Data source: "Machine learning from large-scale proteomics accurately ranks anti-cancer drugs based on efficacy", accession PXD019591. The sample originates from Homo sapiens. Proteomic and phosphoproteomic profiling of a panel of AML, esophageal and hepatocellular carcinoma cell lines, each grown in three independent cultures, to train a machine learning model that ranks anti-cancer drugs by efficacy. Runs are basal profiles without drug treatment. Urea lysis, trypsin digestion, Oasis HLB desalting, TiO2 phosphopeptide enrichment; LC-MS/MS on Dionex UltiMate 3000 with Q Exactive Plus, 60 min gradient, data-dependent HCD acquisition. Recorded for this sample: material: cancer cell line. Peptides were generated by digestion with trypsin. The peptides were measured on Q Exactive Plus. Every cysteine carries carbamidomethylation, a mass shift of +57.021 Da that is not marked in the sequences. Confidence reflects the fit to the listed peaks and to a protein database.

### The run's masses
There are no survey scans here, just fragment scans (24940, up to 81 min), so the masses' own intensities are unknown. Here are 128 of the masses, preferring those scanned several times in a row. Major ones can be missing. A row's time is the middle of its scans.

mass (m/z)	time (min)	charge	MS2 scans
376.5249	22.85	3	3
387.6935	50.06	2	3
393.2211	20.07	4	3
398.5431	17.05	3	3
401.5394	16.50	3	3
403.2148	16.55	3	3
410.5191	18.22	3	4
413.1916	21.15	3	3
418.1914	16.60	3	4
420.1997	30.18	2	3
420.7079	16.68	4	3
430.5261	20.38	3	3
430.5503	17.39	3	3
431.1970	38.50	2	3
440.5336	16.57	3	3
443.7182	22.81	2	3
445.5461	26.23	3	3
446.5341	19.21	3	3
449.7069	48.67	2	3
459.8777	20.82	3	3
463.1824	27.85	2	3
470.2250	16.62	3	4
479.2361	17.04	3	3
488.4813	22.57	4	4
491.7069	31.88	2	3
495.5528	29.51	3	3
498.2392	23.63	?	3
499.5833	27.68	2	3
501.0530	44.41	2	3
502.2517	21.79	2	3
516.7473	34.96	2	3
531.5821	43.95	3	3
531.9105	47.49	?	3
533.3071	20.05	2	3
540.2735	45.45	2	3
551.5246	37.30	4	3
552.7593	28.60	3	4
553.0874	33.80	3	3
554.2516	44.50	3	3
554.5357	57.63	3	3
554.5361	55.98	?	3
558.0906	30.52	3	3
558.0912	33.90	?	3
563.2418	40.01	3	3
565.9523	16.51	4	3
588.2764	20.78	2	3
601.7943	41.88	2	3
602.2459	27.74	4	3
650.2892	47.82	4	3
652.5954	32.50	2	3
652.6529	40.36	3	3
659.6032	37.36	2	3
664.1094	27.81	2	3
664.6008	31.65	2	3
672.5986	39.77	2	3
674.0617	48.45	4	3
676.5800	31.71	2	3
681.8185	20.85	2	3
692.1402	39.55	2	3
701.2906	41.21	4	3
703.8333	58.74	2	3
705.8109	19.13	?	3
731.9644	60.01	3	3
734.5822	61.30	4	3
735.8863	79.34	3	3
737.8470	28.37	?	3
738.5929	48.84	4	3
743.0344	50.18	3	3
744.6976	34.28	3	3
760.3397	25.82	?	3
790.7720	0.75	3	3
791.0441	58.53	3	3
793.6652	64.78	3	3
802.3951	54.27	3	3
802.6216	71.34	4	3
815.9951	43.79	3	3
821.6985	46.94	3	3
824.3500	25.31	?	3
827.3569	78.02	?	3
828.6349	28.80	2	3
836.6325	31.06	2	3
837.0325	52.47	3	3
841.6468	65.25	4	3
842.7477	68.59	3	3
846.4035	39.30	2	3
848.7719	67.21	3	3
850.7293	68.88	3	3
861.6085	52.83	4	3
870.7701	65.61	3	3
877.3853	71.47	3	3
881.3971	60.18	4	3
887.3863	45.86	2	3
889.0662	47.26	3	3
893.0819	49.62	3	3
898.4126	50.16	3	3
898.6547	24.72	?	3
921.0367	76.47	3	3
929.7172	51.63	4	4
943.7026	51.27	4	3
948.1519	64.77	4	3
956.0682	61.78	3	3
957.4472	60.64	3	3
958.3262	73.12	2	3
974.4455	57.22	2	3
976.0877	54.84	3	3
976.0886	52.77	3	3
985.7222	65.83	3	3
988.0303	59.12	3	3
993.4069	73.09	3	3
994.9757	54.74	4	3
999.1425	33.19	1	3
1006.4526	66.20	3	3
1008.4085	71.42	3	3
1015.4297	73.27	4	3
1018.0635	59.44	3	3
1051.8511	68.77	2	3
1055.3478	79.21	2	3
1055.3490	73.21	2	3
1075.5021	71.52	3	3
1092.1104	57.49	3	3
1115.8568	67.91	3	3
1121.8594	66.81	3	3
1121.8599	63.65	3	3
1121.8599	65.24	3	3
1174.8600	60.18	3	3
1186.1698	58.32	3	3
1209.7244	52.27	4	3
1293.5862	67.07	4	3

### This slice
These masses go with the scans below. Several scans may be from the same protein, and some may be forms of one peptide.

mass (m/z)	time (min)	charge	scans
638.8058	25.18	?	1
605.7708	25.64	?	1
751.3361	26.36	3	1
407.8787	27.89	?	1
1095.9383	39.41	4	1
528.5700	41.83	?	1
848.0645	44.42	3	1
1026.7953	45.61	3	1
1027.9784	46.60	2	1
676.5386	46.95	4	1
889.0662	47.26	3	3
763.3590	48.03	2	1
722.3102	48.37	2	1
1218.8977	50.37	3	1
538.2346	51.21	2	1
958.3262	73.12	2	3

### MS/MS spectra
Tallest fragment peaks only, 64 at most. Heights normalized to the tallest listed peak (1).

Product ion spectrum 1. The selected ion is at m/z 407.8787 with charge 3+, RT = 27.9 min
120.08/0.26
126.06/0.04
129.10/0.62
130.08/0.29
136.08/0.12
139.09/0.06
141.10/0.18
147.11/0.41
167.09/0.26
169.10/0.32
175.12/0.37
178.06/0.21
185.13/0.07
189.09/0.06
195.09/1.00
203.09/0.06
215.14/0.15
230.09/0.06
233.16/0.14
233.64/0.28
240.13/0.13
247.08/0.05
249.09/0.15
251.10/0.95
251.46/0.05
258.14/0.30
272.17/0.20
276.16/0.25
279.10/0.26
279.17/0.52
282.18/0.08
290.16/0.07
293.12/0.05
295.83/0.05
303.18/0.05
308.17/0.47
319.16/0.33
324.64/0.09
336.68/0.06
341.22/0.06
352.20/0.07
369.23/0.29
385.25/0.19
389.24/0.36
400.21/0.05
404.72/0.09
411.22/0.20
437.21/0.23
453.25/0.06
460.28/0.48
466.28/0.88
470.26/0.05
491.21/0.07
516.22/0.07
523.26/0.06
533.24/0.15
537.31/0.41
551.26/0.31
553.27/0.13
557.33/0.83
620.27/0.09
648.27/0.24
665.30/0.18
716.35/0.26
Assignments:
195.09,b2
557.33,y5
129.10,y1-H2O
279.17,y5++
460.28,y4
308.17,b3
147.11,y1
389.24,y3
169.10,int. PA
551.26,b5
258.14,y2-H2O
130.08,y1-NH3
276.16,y2
648.27,b6-NH3
437.21,b4
411.22,int. PALE
141.10,int. PA-CO
665.30,b6
533.24,b5-H2O
324.64,b6-NH3++
282.18,int. PAL
185.13,int. AL
290.16,b3-H2O
523.26,a5
Hits:
1. GHLENNPALEK (confidence 0.99)

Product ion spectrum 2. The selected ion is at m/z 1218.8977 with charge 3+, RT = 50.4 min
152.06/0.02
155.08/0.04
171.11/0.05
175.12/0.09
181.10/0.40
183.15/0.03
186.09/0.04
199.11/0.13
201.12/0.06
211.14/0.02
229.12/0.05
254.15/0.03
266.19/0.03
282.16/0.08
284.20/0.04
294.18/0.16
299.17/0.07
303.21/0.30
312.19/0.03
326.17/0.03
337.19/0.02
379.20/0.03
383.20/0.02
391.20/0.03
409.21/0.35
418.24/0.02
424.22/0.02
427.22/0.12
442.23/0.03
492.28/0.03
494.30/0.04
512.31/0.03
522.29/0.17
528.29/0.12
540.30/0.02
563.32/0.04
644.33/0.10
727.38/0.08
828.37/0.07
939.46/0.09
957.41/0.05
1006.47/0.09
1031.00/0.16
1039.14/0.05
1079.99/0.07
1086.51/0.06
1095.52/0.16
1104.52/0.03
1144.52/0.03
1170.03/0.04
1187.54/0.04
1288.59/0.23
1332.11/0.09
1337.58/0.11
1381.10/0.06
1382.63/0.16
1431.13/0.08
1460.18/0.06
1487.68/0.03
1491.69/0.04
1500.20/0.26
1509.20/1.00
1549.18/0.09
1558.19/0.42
Assignments:
1509.20,y28-H3PO4++
1558.19,y28++
181.10,int. PT-H2O
409.21,b4-H2O
303.21,y2
1288.59,y23-H3PO4++
522.29,b5-H2O
1031.00,y18-H3PO4++
294.18,int. LPT-H2O
1095.52,y19-H3PO4++
1382.63,y25-H3PO4++
199.11,int. PT
427.22,b4
1337.58,y23++
644.33,y5
175.12,y1
1332.11,y24-H3PO4++
1549.18,y28-H2O++
1079.99,y18++
201.12,a2
1381.10,y24++
229.12,b2
171.11,int. PT-CO
155.08,int. PG
1144.52,y19++
254.15,int. PGV
326.17,b3
512.31,a5
183.15,int. LP-CO
442.23,int. PGVTS
312.19,int. LPT
211.14,int. LP
540.30,b5
418.24,y3
Hits:
1. DLPTIPGVTSPSSDEPPMEASQSHLRNS[+79.9663]PEDKR (confidence 0.65)
2. DLPTIPGVTSPSSDEPPMEASQS[+79.9663]HLRNSPEDKR (confidence 0.15)
3. DLPTIPGVTSPSSDEPPMEAS[+79.9663]QSHLRNSPEDKR (confidence 0.10)
Localization is not certain.

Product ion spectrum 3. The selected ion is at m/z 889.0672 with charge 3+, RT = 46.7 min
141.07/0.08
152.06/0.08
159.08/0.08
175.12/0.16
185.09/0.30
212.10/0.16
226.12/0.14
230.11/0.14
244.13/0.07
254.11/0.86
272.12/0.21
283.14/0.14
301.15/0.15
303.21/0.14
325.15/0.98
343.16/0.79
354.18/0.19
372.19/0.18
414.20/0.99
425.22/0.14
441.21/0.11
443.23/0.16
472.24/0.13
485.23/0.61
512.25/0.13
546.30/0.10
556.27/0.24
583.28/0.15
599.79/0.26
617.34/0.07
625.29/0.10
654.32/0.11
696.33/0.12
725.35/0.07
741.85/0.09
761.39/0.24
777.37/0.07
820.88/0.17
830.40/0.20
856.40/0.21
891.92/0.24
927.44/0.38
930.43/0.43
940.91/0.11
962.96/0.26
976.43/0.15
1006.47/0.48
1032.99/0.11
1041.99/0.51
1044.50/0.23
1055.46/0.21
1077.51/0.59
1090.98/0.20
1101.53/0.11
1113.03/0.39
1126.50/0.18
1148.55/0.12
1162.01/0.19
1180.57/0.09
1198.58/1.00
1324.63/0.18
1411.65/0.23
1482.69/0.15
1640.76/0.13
Assignments:
1198.58,y13
414.20,b5
325.15,b4-H2O
254.11,b3-H2O
343.16,b4
485.23,b6
1077.51,y26-H3PO4++
1041.99,y25-H3PO4++
1006.47,y24-H3PO4++
930.43,y10-NH3
1113.03,y27-H3PO4++
185.09,b2
962.96,y23-H3PO4++
599.79,y13++
891.92,y21-H3PO4++
556.27,b7
761.39,y8
1044.50,y11
1411.65,y16-H3PO4
1055.46,y24++
272.12,b3
1090.98,y25++
1162.01,y27++
1126.50,y26++
1324.63,y15-H3PO4
372.19,int. GGEK
820.88,y19-H3PO4++
175.12,y1
212.10,int. GPG
976.43,y22++
1482.69,y17-H3PO4
301.15,int. ASAA
230.11,int. ASA
303.21,y2
1640.76,y19-H3PO4
1148.55,y28-H3PO4++
696.33,b9-H2O
1101.53,y12
940.91,y21++
546.30,y5
625.29,b8-H2O
741.85,y17-H3PO4++
1180.57,y13-H2O
159.08,int. AS
141.07,int. AS-H2O
777.37,y18-H3PO4++
244.13,a3
617.34,y6
Hits:
1. [+42.0106]-AASAAAASAAAASAASGS[+79.9663]PGPGEGSAGGEKR (confidence 0.95)

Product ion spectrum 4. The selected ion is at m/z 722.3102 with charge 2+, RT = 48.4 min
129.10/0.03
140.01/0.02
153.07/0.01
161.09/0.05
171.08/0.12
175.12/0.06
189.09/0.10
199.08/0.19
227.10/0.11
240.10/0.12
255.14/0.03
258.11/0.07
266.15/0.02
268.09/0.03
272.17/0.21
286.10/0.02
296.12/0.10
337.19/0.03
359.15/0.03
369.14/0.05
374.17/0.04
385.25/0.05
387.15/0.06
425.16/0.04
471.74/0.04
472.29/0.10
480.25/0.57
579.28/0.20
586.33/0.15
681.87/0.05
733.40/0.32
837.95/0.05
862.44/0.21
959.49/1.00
Assignments:
959.49,y8
480.25,y8++
733.40,y6
862.44,y7
272.17,y2
579.28,y10-H3PO4++
586.33,y5
171.08,b2-H2O
227.10,int. EP
472.29,y4
189.09,b2
258.11,b3-H3PO4
387.15,b4-H3PO4
175.12,y1
161.09,a2
385.25,y3
471.74,y8-NH3++
374.17,int. PEF
255.14,y2-NH3
Hits:
1. TSS[+79.9663]EPEFNSLPR (confidence 0.95)

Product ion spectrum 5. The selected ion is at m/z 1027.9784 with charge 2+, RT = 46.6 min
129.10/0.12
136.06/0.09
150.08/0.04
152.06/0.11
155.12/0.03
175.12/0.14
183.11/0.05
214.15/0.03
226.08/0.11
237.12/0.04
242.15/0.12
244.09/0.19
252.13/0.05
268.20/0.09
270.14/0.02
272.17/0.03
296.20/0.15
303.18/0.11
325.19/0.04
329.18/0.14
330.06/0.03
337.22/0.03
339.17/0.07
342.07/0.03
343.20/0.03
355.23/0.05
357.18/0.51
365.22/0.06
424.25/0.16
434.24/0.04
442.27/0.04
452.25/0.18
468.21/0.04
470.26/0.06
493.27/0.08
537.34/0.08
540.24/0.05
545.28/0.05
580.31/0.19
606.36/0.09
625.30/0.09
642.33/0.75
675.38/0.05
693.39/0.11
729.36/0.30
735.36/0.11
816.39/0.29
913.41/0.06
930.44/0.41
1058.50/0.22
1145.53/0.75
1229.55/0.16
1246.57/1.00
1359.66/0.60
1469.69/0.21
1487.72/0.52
Assignments:
1246.57,y11
642.33,y5
1145.53,y10
1359.66,y12
1487.72,y13
357.18,b4-H3PO4
930.44,y8
729.36,y6
816.39,y7
1058.50,y9
244.09,b3-H3PO4
1229.55,y11-NH3
175.12,y1
242.15,int. IQ
303.18,y2
735.36,y13-H2O++
625.30,y5-NH3
913.41,y8-NH3
470.26,b5-H3PO4
545.28,y4
355.23,int. LIQ
325.19,int. QLT-H2O
342.07,b3
214.15,int. IQ-CO
343.20,int. QLT
Hits:
1. SSS[+79.9663]LIQLTSQNSSPNQQR (confidence 0.65)
2. S[+79.9663]SSLIQLTSQNSSPNQQR (confidence 0.25)
3. SS[+79.9663]SLIQLTSQNSSPNQQR (confidence 0.05)
Localization is not certain.

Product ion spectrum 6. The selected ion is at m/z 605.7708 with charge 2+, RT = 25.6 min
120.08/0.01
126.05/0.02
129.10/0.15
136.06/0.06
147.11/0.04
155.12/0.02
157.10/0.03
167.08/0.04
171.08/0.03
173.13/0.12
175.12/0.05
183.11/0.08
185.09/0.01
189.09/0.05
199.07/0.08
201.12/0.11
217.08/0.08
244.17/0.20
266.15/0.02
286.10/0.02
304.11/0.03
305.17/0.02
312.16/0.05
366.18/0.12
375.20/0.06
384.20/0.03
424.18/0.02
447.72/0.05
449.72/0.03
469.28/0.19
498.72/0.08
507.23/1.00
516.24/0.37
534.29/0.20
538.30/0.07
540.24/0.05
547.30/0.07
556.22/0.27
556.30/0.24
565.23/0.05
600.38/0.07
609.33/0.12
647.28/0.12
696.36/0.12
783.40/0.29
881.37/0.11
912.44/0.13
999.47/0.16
Assignments:
783.40,y8-H3PO4
244.17,y2
469.28,y4
999.47,y10-H3PO4
129.10,y1-H2O
912.44,y9-H3PO4
173.13,a2
696.36,y7-H3PO4
609.33,y6-H3PO4
201.12,b2
881.37,y8
183.11,b2-H2O
538.30,y5-H3PO4
312.16,b3-H2O
147.11,y1
304.11,int. SES
286.10,int. SES-H2O
305.17,y6-H3PO4++
Hits:
1. LSESSAS[+79.9663]PQPK (confidence 0.90)
2. LSESS[+79.9663]ASPQPK (confidence 0.05)
Localization is not certain.

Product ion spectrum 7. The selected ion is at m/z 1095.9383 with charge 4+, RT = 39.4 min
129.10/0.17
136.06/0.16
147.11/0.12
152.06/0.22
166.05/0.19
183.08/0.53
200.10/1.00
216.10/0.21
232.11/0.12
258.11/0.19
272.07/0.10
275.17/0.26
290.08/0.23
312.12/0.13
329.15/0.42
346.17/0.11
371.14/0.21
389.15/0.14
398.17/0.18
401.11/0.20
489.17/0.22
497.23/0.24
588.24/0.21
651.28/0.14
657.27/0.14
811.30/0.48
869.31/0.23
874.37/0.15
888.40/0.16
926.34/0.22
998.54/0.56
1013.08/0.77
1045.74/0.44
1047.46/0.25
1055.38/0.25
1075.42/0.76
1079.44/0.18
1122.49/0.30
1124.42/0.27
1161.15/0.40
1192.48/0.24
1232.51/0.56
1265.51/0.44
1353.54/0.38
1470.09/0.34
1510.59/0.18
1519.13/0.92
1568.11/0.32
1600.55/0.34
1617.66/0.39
Assignments:
200.10,b2
1519.13,y27-H3PO4++
1075.42,y19-H3PO4++
183.08,b2-NH3
811.30,y7
1045.74,y27+++
329.15,b3
1353.54,y24-H3PO4++
1600.55,y14-H3PO4
1568.11,y27++
1124.42,y19++
275.17,y3
1055.38,y9
290.08,int. EC
869.31,y15-H3PO4++
926.34,y8
489.17,b4
216.10,int. SQ
588.24,b5
371.14,int. ECV-H2O
258.11,int. QE
1510.59,y26-H2O++
874.37,b8
651.28,y6
389.15,int. ECV
657.27,b6-H2O
312.12,b3-NH3
147.11,y1
272.07,int. EC-H2O
Hits:
1. AQECVSQASSPTPPHGYAHQPALMHSES[+79.9663]MEEDCSCEGAK (confidence 0.55)
2. AQECVSQASSPTPPHGYAHQPALMHS[+79.9663]ESMEEDCSCEGAK (confidence 0.35)
Localization is not certain.

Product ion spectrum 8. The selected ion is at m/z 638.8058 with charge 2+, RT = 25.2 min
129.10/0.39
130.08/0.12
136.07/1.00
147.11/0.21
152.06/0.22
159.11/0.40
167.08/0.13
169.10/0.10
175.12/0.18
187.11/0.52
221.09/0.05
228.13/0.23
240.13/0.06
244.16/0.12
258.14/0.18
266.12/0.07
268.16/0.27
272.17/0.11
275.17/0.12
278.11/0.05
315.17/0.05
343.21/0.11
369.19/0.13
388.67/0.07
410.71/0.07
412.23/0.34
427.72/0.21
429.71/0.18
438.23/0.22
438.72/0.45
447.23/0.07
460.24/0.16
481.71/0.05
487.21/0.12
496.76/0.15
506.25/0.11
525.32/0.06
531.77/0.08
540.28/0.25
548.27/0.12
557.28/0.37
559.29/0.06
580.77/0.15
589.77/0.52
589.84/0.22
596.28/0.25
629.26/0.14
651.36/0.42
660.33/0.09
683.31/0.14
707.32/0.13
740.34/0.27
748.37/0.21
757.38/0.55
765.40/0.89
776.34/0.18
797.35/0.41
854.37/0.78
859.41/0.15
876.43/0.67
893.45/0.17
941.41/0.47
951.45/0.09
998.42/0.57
Assignments:
765.40,y7-H3PO4
187.11,b2
651.36,y6-H3PO4
159.11,a2
129.10,y1-H2O
412.23,y3
268.16,b3-H2O
540.28,y10-H3PO4++
147.11,y1
258.14,y2-NH3
893.45,y8-H3PO4
496.76,y9-H3PO4++
580.77,y10-NH3++
487.21,y8-H2O++
130.08,y1-NH3
275.17,y2
169.10,b2-H2O
447.23,y8-H3PO4++
525.32,y4
315.17,int. SVQ
Hits:
1. VSVQNGS[+79.9663]IHQK (confidence 0.99)

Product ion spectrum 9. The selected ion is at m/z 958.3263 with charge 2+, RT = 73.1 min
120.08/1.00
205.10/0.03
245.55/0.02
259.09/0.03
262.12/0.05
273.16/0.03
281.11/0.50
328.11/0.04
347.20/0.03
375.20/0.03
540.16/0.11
Assignments:
120.08,immonium F
281.11,y2
262.12,int. GFG
328.11,b3-H3PO4
375.20,int. GFGL
205.10,int. GF
259.09,b2
Hits:
1. EES[+79.9663]EESDEDMGFGLFD (confidence 0.40)
2. EESEES[+79.9663]DEDMGFGLFD (confidence 0.20)
Localization is not certain.

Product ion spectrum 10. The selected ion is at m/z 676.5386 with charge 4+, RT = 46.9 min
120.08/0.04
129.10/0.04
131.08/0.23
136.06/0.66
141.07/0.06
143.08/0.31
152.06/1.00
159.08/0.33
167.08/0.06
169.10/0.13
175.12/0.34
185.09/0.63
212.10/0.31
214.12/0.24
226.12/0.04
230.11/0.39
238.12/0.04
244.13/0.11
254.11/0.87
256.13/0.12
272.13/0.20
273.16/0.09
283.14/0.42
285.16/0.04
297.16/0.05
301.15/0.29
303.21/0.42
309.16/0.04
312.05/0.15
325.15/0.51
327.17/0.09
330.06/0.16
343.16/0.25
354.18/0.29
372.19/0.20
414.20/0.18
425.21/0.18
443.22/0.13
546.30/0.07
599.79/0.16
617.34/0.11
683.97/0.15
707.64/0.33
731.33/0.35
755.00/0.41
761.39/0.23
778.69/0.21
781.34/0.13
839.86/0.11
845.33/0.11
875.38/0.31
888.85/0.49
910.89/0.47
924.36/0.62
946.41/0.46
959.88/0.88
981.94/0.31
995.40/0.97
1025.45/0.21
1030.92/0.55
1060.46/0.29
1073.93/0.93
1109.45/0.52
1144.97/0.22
Assignments:
303.21,y2
283.14,b4-H2O
230.11,b3
175.12,y1
143.08,b2
212.10,b3-H2O
354.18,b5-H2O
301.15,b4
761.39,y8
372.19,b5
425.21,b6-H2O
599.79,y13++
443.22,b6
617.34,y6
273.16,a4
546.30,y5
Hits:
1. AASAAAASAAAAS[+79.9663]AASGS[+79.9663]PGPGEGSAGGEKR (confidence 0.25)
2. AASAAAASAAAASAAS[+79.9663]GS[+79.9663]PGPGEGSAGGEKR (confidence 0.25)
3. AASAAAASAAAAS[+79.9663]AAS[+79.9663]GSPGPGEGSAGGEKR (confidence 0.15)
4. AASAAAAS[+79.9663]AAAASAASGS[+79.9663]PGPGEGSAGGEKR (confidence 0.10)
Localization is not certain.

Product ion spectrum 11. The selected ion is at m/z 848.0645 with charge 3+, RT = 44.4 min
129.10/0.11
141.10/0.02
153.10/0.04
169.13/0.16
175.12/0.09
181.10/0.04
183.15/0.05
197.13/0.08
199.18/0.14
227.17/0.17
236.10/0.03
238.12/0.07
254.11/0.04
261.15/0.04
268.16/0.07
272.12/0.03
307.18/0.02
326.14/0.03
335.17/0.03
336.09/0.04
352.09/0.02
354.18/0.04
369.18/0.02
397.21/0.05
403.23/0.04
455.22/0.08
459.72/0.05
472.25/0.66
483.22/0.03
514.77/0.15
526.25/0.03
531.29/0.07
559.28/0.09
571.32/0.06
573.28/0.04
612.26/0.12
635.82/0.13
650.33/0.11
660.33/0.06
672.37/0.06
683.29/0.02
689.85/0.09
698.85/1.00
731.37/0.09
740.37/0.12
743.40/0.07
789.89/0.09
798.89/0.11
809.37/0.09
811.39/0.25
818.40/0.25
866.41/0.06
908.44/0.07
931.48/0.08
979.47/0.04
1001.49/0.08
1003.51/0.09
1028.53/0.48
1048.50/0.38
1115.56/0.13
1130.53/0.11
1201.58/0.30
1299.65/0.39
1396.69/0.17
Assignments:
698.85,y13++
1028.53,y9
1299.65,y12
1048.50,b11-H3PO4
818.40,y7
811.39,b8
1396.69,y13
514.77,y9++
1115.56,y10
612.26,int. PAGQEE
740.37,y14-H3PO4++
650.33,y12++
689.85,y13-H2O++
175.12,y1
731.37,y6
931.48,y8
531.29,y4
908.44,b9
660.33,y5
866.41,y16++
254.11,int. PSS-H2O
573.28,b12-H3PO4++
336.09,int. PGT[+79.9663]
354.18,int. PAGQ
403.23,y3
483.22,int. PAGQE
272.12,int. PSS
369.18,int. PPSS
Hits:
1. KAPAGQEEPGT[+79.9663]PPSSPLSAEQLDR (confidence 0.99)

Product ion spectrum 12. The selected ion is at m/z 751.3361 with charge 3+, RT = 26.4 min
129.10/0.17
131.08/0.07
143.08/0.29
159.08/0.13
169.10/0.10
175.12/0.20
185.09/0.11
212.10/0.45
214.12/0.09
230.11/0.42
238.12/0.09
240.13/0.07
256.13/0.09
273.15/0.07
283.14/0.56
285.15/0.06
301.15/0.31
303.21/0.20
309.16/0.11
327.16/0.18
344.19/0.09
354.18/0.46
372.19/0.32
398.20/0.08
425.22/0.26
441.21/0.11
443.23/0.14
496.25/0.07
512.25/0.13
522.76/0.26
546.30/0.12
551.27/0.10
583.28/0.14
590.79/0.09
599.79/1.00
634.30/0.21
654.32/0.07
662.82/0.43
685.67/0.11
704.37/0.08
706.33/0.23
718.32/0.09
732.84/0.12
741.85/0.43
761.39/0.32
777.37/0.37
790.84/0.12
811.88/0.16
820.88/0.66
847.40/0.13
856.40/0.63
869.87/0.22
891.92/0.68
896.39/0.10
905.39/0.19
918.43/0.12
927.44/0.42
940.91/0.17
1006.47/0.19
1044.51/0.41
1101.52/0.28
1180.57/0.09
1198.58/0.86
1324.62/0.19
Compared with scan 3, the neutral mass is about 413.19 Da lighter. Recurring here: that scan's y2, y5, y8, y11, y12, y13, y13++ and y21++. Moved by the same mass: scan 3's b7 to 143.08 (b2 here).
Assignments:
599.79,y13++
1198.58,y13
891.92,y21-H3PO4++
820.88,y19-H3PO4++
856.40,y20-H3PO4++
283.14,b4-H2O
354.18,b5-H2O
212.10,b3-H2O
662.82,y15-H3PO4++
741.85,y17-H3PO4++
230.11,b3
927.44,y22-H3PO4++
1044.51,y11
777.37,y18-H3PO4++
761.39,y8
372.19,b5
301.15,b4
143.08,b2
1101.52,y12
522.76,y11++
425.22,b6-H2O
706.33,y16-H3PO4++
869.87,y19++
634.30,y14-H3PO4++
175.12,y1
303.21,y2
905.39,y20++
1324.62,y15-H3PO4
1006.47,y24-H3PO4++
940.91,y21++
443.23,b6
583.28,b8-H2O
159.08,int. AS
790.84,y17++
546.30,y5
309.16,int. PGPG
896.39,y20-H2O++
551.27,y12++
214.12,int. AAA
344.19,a5
590.79,y13-H2O++
1180.57,y13-H2O
704.37,y7
273.15,a4
496.25,b7-H2O
654.32,b9-H2O
131.08,int. AS-CO
285.15,int. AAAA
Hits:
1. AASAAAASAASGS[+79.9663]PGPGEGSAGGEKR (confidence 0.99)

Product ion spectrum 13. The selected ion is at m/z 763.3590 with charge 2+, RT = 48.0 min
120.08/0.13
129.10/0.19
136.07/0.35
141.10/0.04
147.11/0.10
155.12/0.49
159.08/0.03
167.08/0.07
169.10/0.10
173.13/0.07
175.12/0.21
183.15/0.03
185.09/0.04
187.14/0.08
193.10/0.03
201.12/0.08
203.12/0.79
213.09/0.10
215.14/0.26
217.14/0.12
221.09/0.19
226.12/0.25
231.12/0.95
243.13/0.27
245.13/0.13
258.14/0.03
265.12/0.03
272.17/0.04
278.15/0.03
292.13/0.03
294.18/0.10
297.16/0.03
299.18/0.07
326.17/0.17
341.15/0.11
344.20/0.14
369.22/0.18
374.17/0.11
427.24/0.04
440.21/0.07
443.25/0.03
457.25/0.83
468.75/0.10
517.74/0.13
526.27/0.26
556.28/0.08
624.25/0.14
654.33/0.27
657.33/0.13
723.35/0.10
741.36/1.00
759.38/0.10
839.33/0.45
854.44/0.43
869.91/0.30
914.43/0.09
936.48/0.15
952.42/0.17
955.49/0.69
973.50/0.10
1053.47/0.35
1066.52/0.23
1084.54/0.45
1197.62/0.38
Assignments: nothing assigned
Hits: not identified

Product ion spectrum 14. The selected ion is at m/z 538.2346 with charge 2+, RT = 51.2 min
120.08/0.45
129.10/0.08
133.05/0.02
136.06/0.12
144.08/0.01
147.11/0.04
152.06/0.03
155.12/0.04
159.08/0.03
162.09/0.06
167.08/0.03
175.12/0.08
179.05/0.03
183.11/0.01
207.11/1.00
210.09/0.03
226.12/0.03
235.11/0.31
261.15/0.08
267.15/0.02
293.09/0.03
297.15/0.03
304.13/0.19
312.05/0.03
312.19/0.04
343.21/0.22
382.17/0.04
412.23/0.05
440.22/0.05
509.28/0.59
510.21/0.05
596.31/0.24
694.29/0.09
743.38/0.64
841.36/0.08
Assignments:
207.11,a2
743.38,y7-H3PO4
509.28,y5-H3PO4
120.08,immonium F
235.11,b2
596.31,y6-H3PO4
343.21,y3
304.13,y5++
694.29,y6
175.12,y1
841.36,y7
510.21,y4
412.23,y4-H3PO4
382.17,b3
Hits:
1. SFFSPS[+79.9663]PAR (confidence 0.99)

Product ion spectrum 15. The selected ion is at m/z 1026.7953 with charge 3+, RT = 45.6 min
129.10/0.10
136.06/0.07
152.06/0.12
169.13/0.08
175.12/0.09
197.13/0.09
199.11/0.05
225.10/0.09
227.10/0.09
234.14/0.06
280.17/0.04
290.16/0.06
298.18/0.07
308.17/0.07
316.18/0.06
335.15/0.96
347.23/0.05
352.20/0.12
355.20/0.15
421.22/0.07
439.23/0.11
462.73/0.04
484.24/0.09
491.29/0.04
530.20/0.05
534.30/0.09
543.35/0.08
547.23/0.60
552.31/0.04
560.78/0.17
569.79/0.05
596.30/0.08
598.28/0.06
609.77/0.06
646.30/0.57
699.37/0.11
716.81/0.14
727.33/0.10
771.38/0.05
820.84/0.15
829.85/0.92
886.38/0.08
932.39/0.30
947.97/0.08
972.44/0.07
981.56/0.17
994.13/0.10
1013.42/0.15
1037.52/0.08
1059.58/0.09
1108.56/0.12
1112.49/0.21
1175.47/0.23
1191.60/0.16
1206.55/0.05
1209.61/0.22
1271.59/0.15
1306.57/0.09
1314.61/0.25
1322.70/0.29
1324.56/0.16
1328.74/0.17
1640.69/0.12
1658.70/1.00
Assignments:
1658.70,y14
335.15,y2
829.85,y14++
547.23,y4
646.30,y5
932.39,y8
1322.70,b13-H3PO4
1175.47,y10
1209.61,b12-H3PO4
355.20,int. PEK
820.84,y14-H2O++
1271.59,y23-H3PO4++
716.81,y12++
352.20,b3
1640.69,y14-H2O
439.23,b4
994.13,precursor-H3PO4+++
727.33,int. PEKENE
175.12,y1
484.24,int. PEKE
534.30,b5-H2O
227.10,int. PE
225.10,int. HS
197.13,b2-H2O
1037.52,b10-H3PO4
972.44,y17++
421.22,b4-H2O
609.77,b11-H2O++
598.28,int. PEKEN
199.11,int. PE-CO
530.20,y4-NH3
569.79,b11-H3PO4++
462.73,b9-H3PO4++
552.31,b5
Hits:
1. LTHSLS[+79.9663]TSDITAIPEKENEGNDVPDCR (confidence 0.40)
2. LTHSLSTS[+79.9663]DITAIPEKENEGNDVPDCR (confidence 0.35)
3. LTHSLST[+79.9663]SDITAIPEKENEGNDVPDCR (confidence 0.20)
Localization is not certain.

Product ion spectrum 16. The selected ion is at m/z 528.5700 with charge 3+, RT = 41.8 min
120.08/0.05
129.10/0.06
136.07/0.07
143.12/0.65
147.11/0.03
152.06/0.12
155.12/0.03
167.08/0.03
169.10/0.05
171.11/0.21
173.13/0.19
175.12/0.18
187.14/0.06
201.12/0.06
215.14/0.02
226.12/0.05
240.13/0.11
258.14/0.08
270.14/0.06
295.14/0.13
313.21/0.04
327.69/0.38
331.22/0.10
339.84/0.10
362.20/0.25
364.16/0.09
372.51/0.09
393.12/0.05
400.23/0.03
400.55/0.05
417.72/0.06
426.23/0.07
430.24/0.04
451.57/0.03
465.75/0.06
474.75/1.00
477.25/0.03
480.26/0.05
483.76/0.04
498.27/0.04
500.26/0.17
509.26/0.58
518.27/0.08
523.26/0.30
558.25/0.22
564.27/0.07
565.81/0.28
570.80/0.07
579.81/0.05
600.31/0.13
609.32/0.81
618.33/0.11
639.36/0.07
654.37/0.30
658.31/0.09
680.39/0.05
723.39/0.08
Assignments:
474.75,y8-H3PO4++
143.12,a2
327.69,y5++
654.37,y5
362.20,y6-H3PO4++
558.25,y9-H3PO4++
171.11,b2
173.13,int. LS-CO
175.12,y1
240.13,b3-H2O
331.22,y2
658.31,y11-H3PO4++
258.14,b3
723.39,y6-H3PO4
426.23,y7-H3PO4++
201.12,int. LS
226.12,int. PQ
393.12,int. S[+79.9663]PQ
313.21,y2-H2O
Hits:
1. GLSLS[+79.9663]PQS[+79.9663]PPERR (confidence 0.95)

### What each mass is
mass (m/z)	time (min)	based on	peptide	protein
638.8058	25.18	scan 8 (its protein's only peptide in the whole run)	VSVQNGS[+79.9663]IHQK	YTHDF3 (rests on one peptide)
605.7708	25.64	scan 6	LSESSAS[+79.9663]PQPK (site uncertain)	MSL3
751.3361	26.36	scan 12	AASAAAASAASGS[+79.9663]PGPGEGSAGGEKR	TRIM28
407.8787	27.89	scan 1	GHLENNPALEK	RPLP0 (or a close relative)
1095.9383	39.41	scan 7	AQECVSQASSPTPPHGYAHQPALMHSES[+79.9663]MEEDCSCEGAK (site uncertain)	SIK3
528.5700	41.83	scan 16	GLSLS[+79.9663]PQS[+79.9663]PPERR	TICRR
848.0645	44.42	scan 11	KAPAGQEEPGT[+79.9663]PPSSPLSAEQLDR	UNG
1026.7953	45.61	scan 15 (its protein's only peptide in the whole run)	LTHSLS[+79.9663]TSDITAIPEKENEGNDVPDCR (site uncertain)	MDM4 (rests on one peptide)
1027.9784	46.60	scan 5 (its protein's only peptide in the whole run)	SSS[+79.9663]LIQLTSQNSSPNQQR (site uncertain)	CPSF4 (rests on one peptide)
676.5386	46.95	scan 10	AASAAAASAAAAS[+79.9663]AASGS[+79.9663]PGPGEGSAGGEKR (only a guess)	TRIM28, if the peptide is right
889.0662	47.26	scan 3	[+42.0106]-AASAAAASAAAASAASGS[+79.9663]PGPGEGSAGGEKR	TRIM28
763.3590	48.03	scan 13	unknown	-
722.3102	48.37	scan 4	TSS[+79.9663]EPEFNSLPR	PRAM1
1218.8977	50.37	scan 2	DLPTIPGVTSPSSDEPPMEASQSHLRNS[+79.9663]PEDKR (site uncertain)	EIF4EBP1
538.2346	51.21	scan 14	SFFSPS[+79.9663]PAR	UNG
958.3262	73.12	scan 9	EES[+79.9663]EESDEDMGFGLFD (only a guess)	RPLP0 (or a close relative), if the peptide is right

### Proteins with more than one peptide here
- Scans 3 and 12: 2 peptides of Transcription intermediary factor 1-beta (TRIM28, Q13263). These scans cover residues 2-32 of its 835 residues. Scan 10 may belong here too.
- Scans 11 and 14: 2 peptides of Uracil-DNA glycosylase (UNG, P13051). These scans cover residues 9-17 and 50-73 of its 313 residues.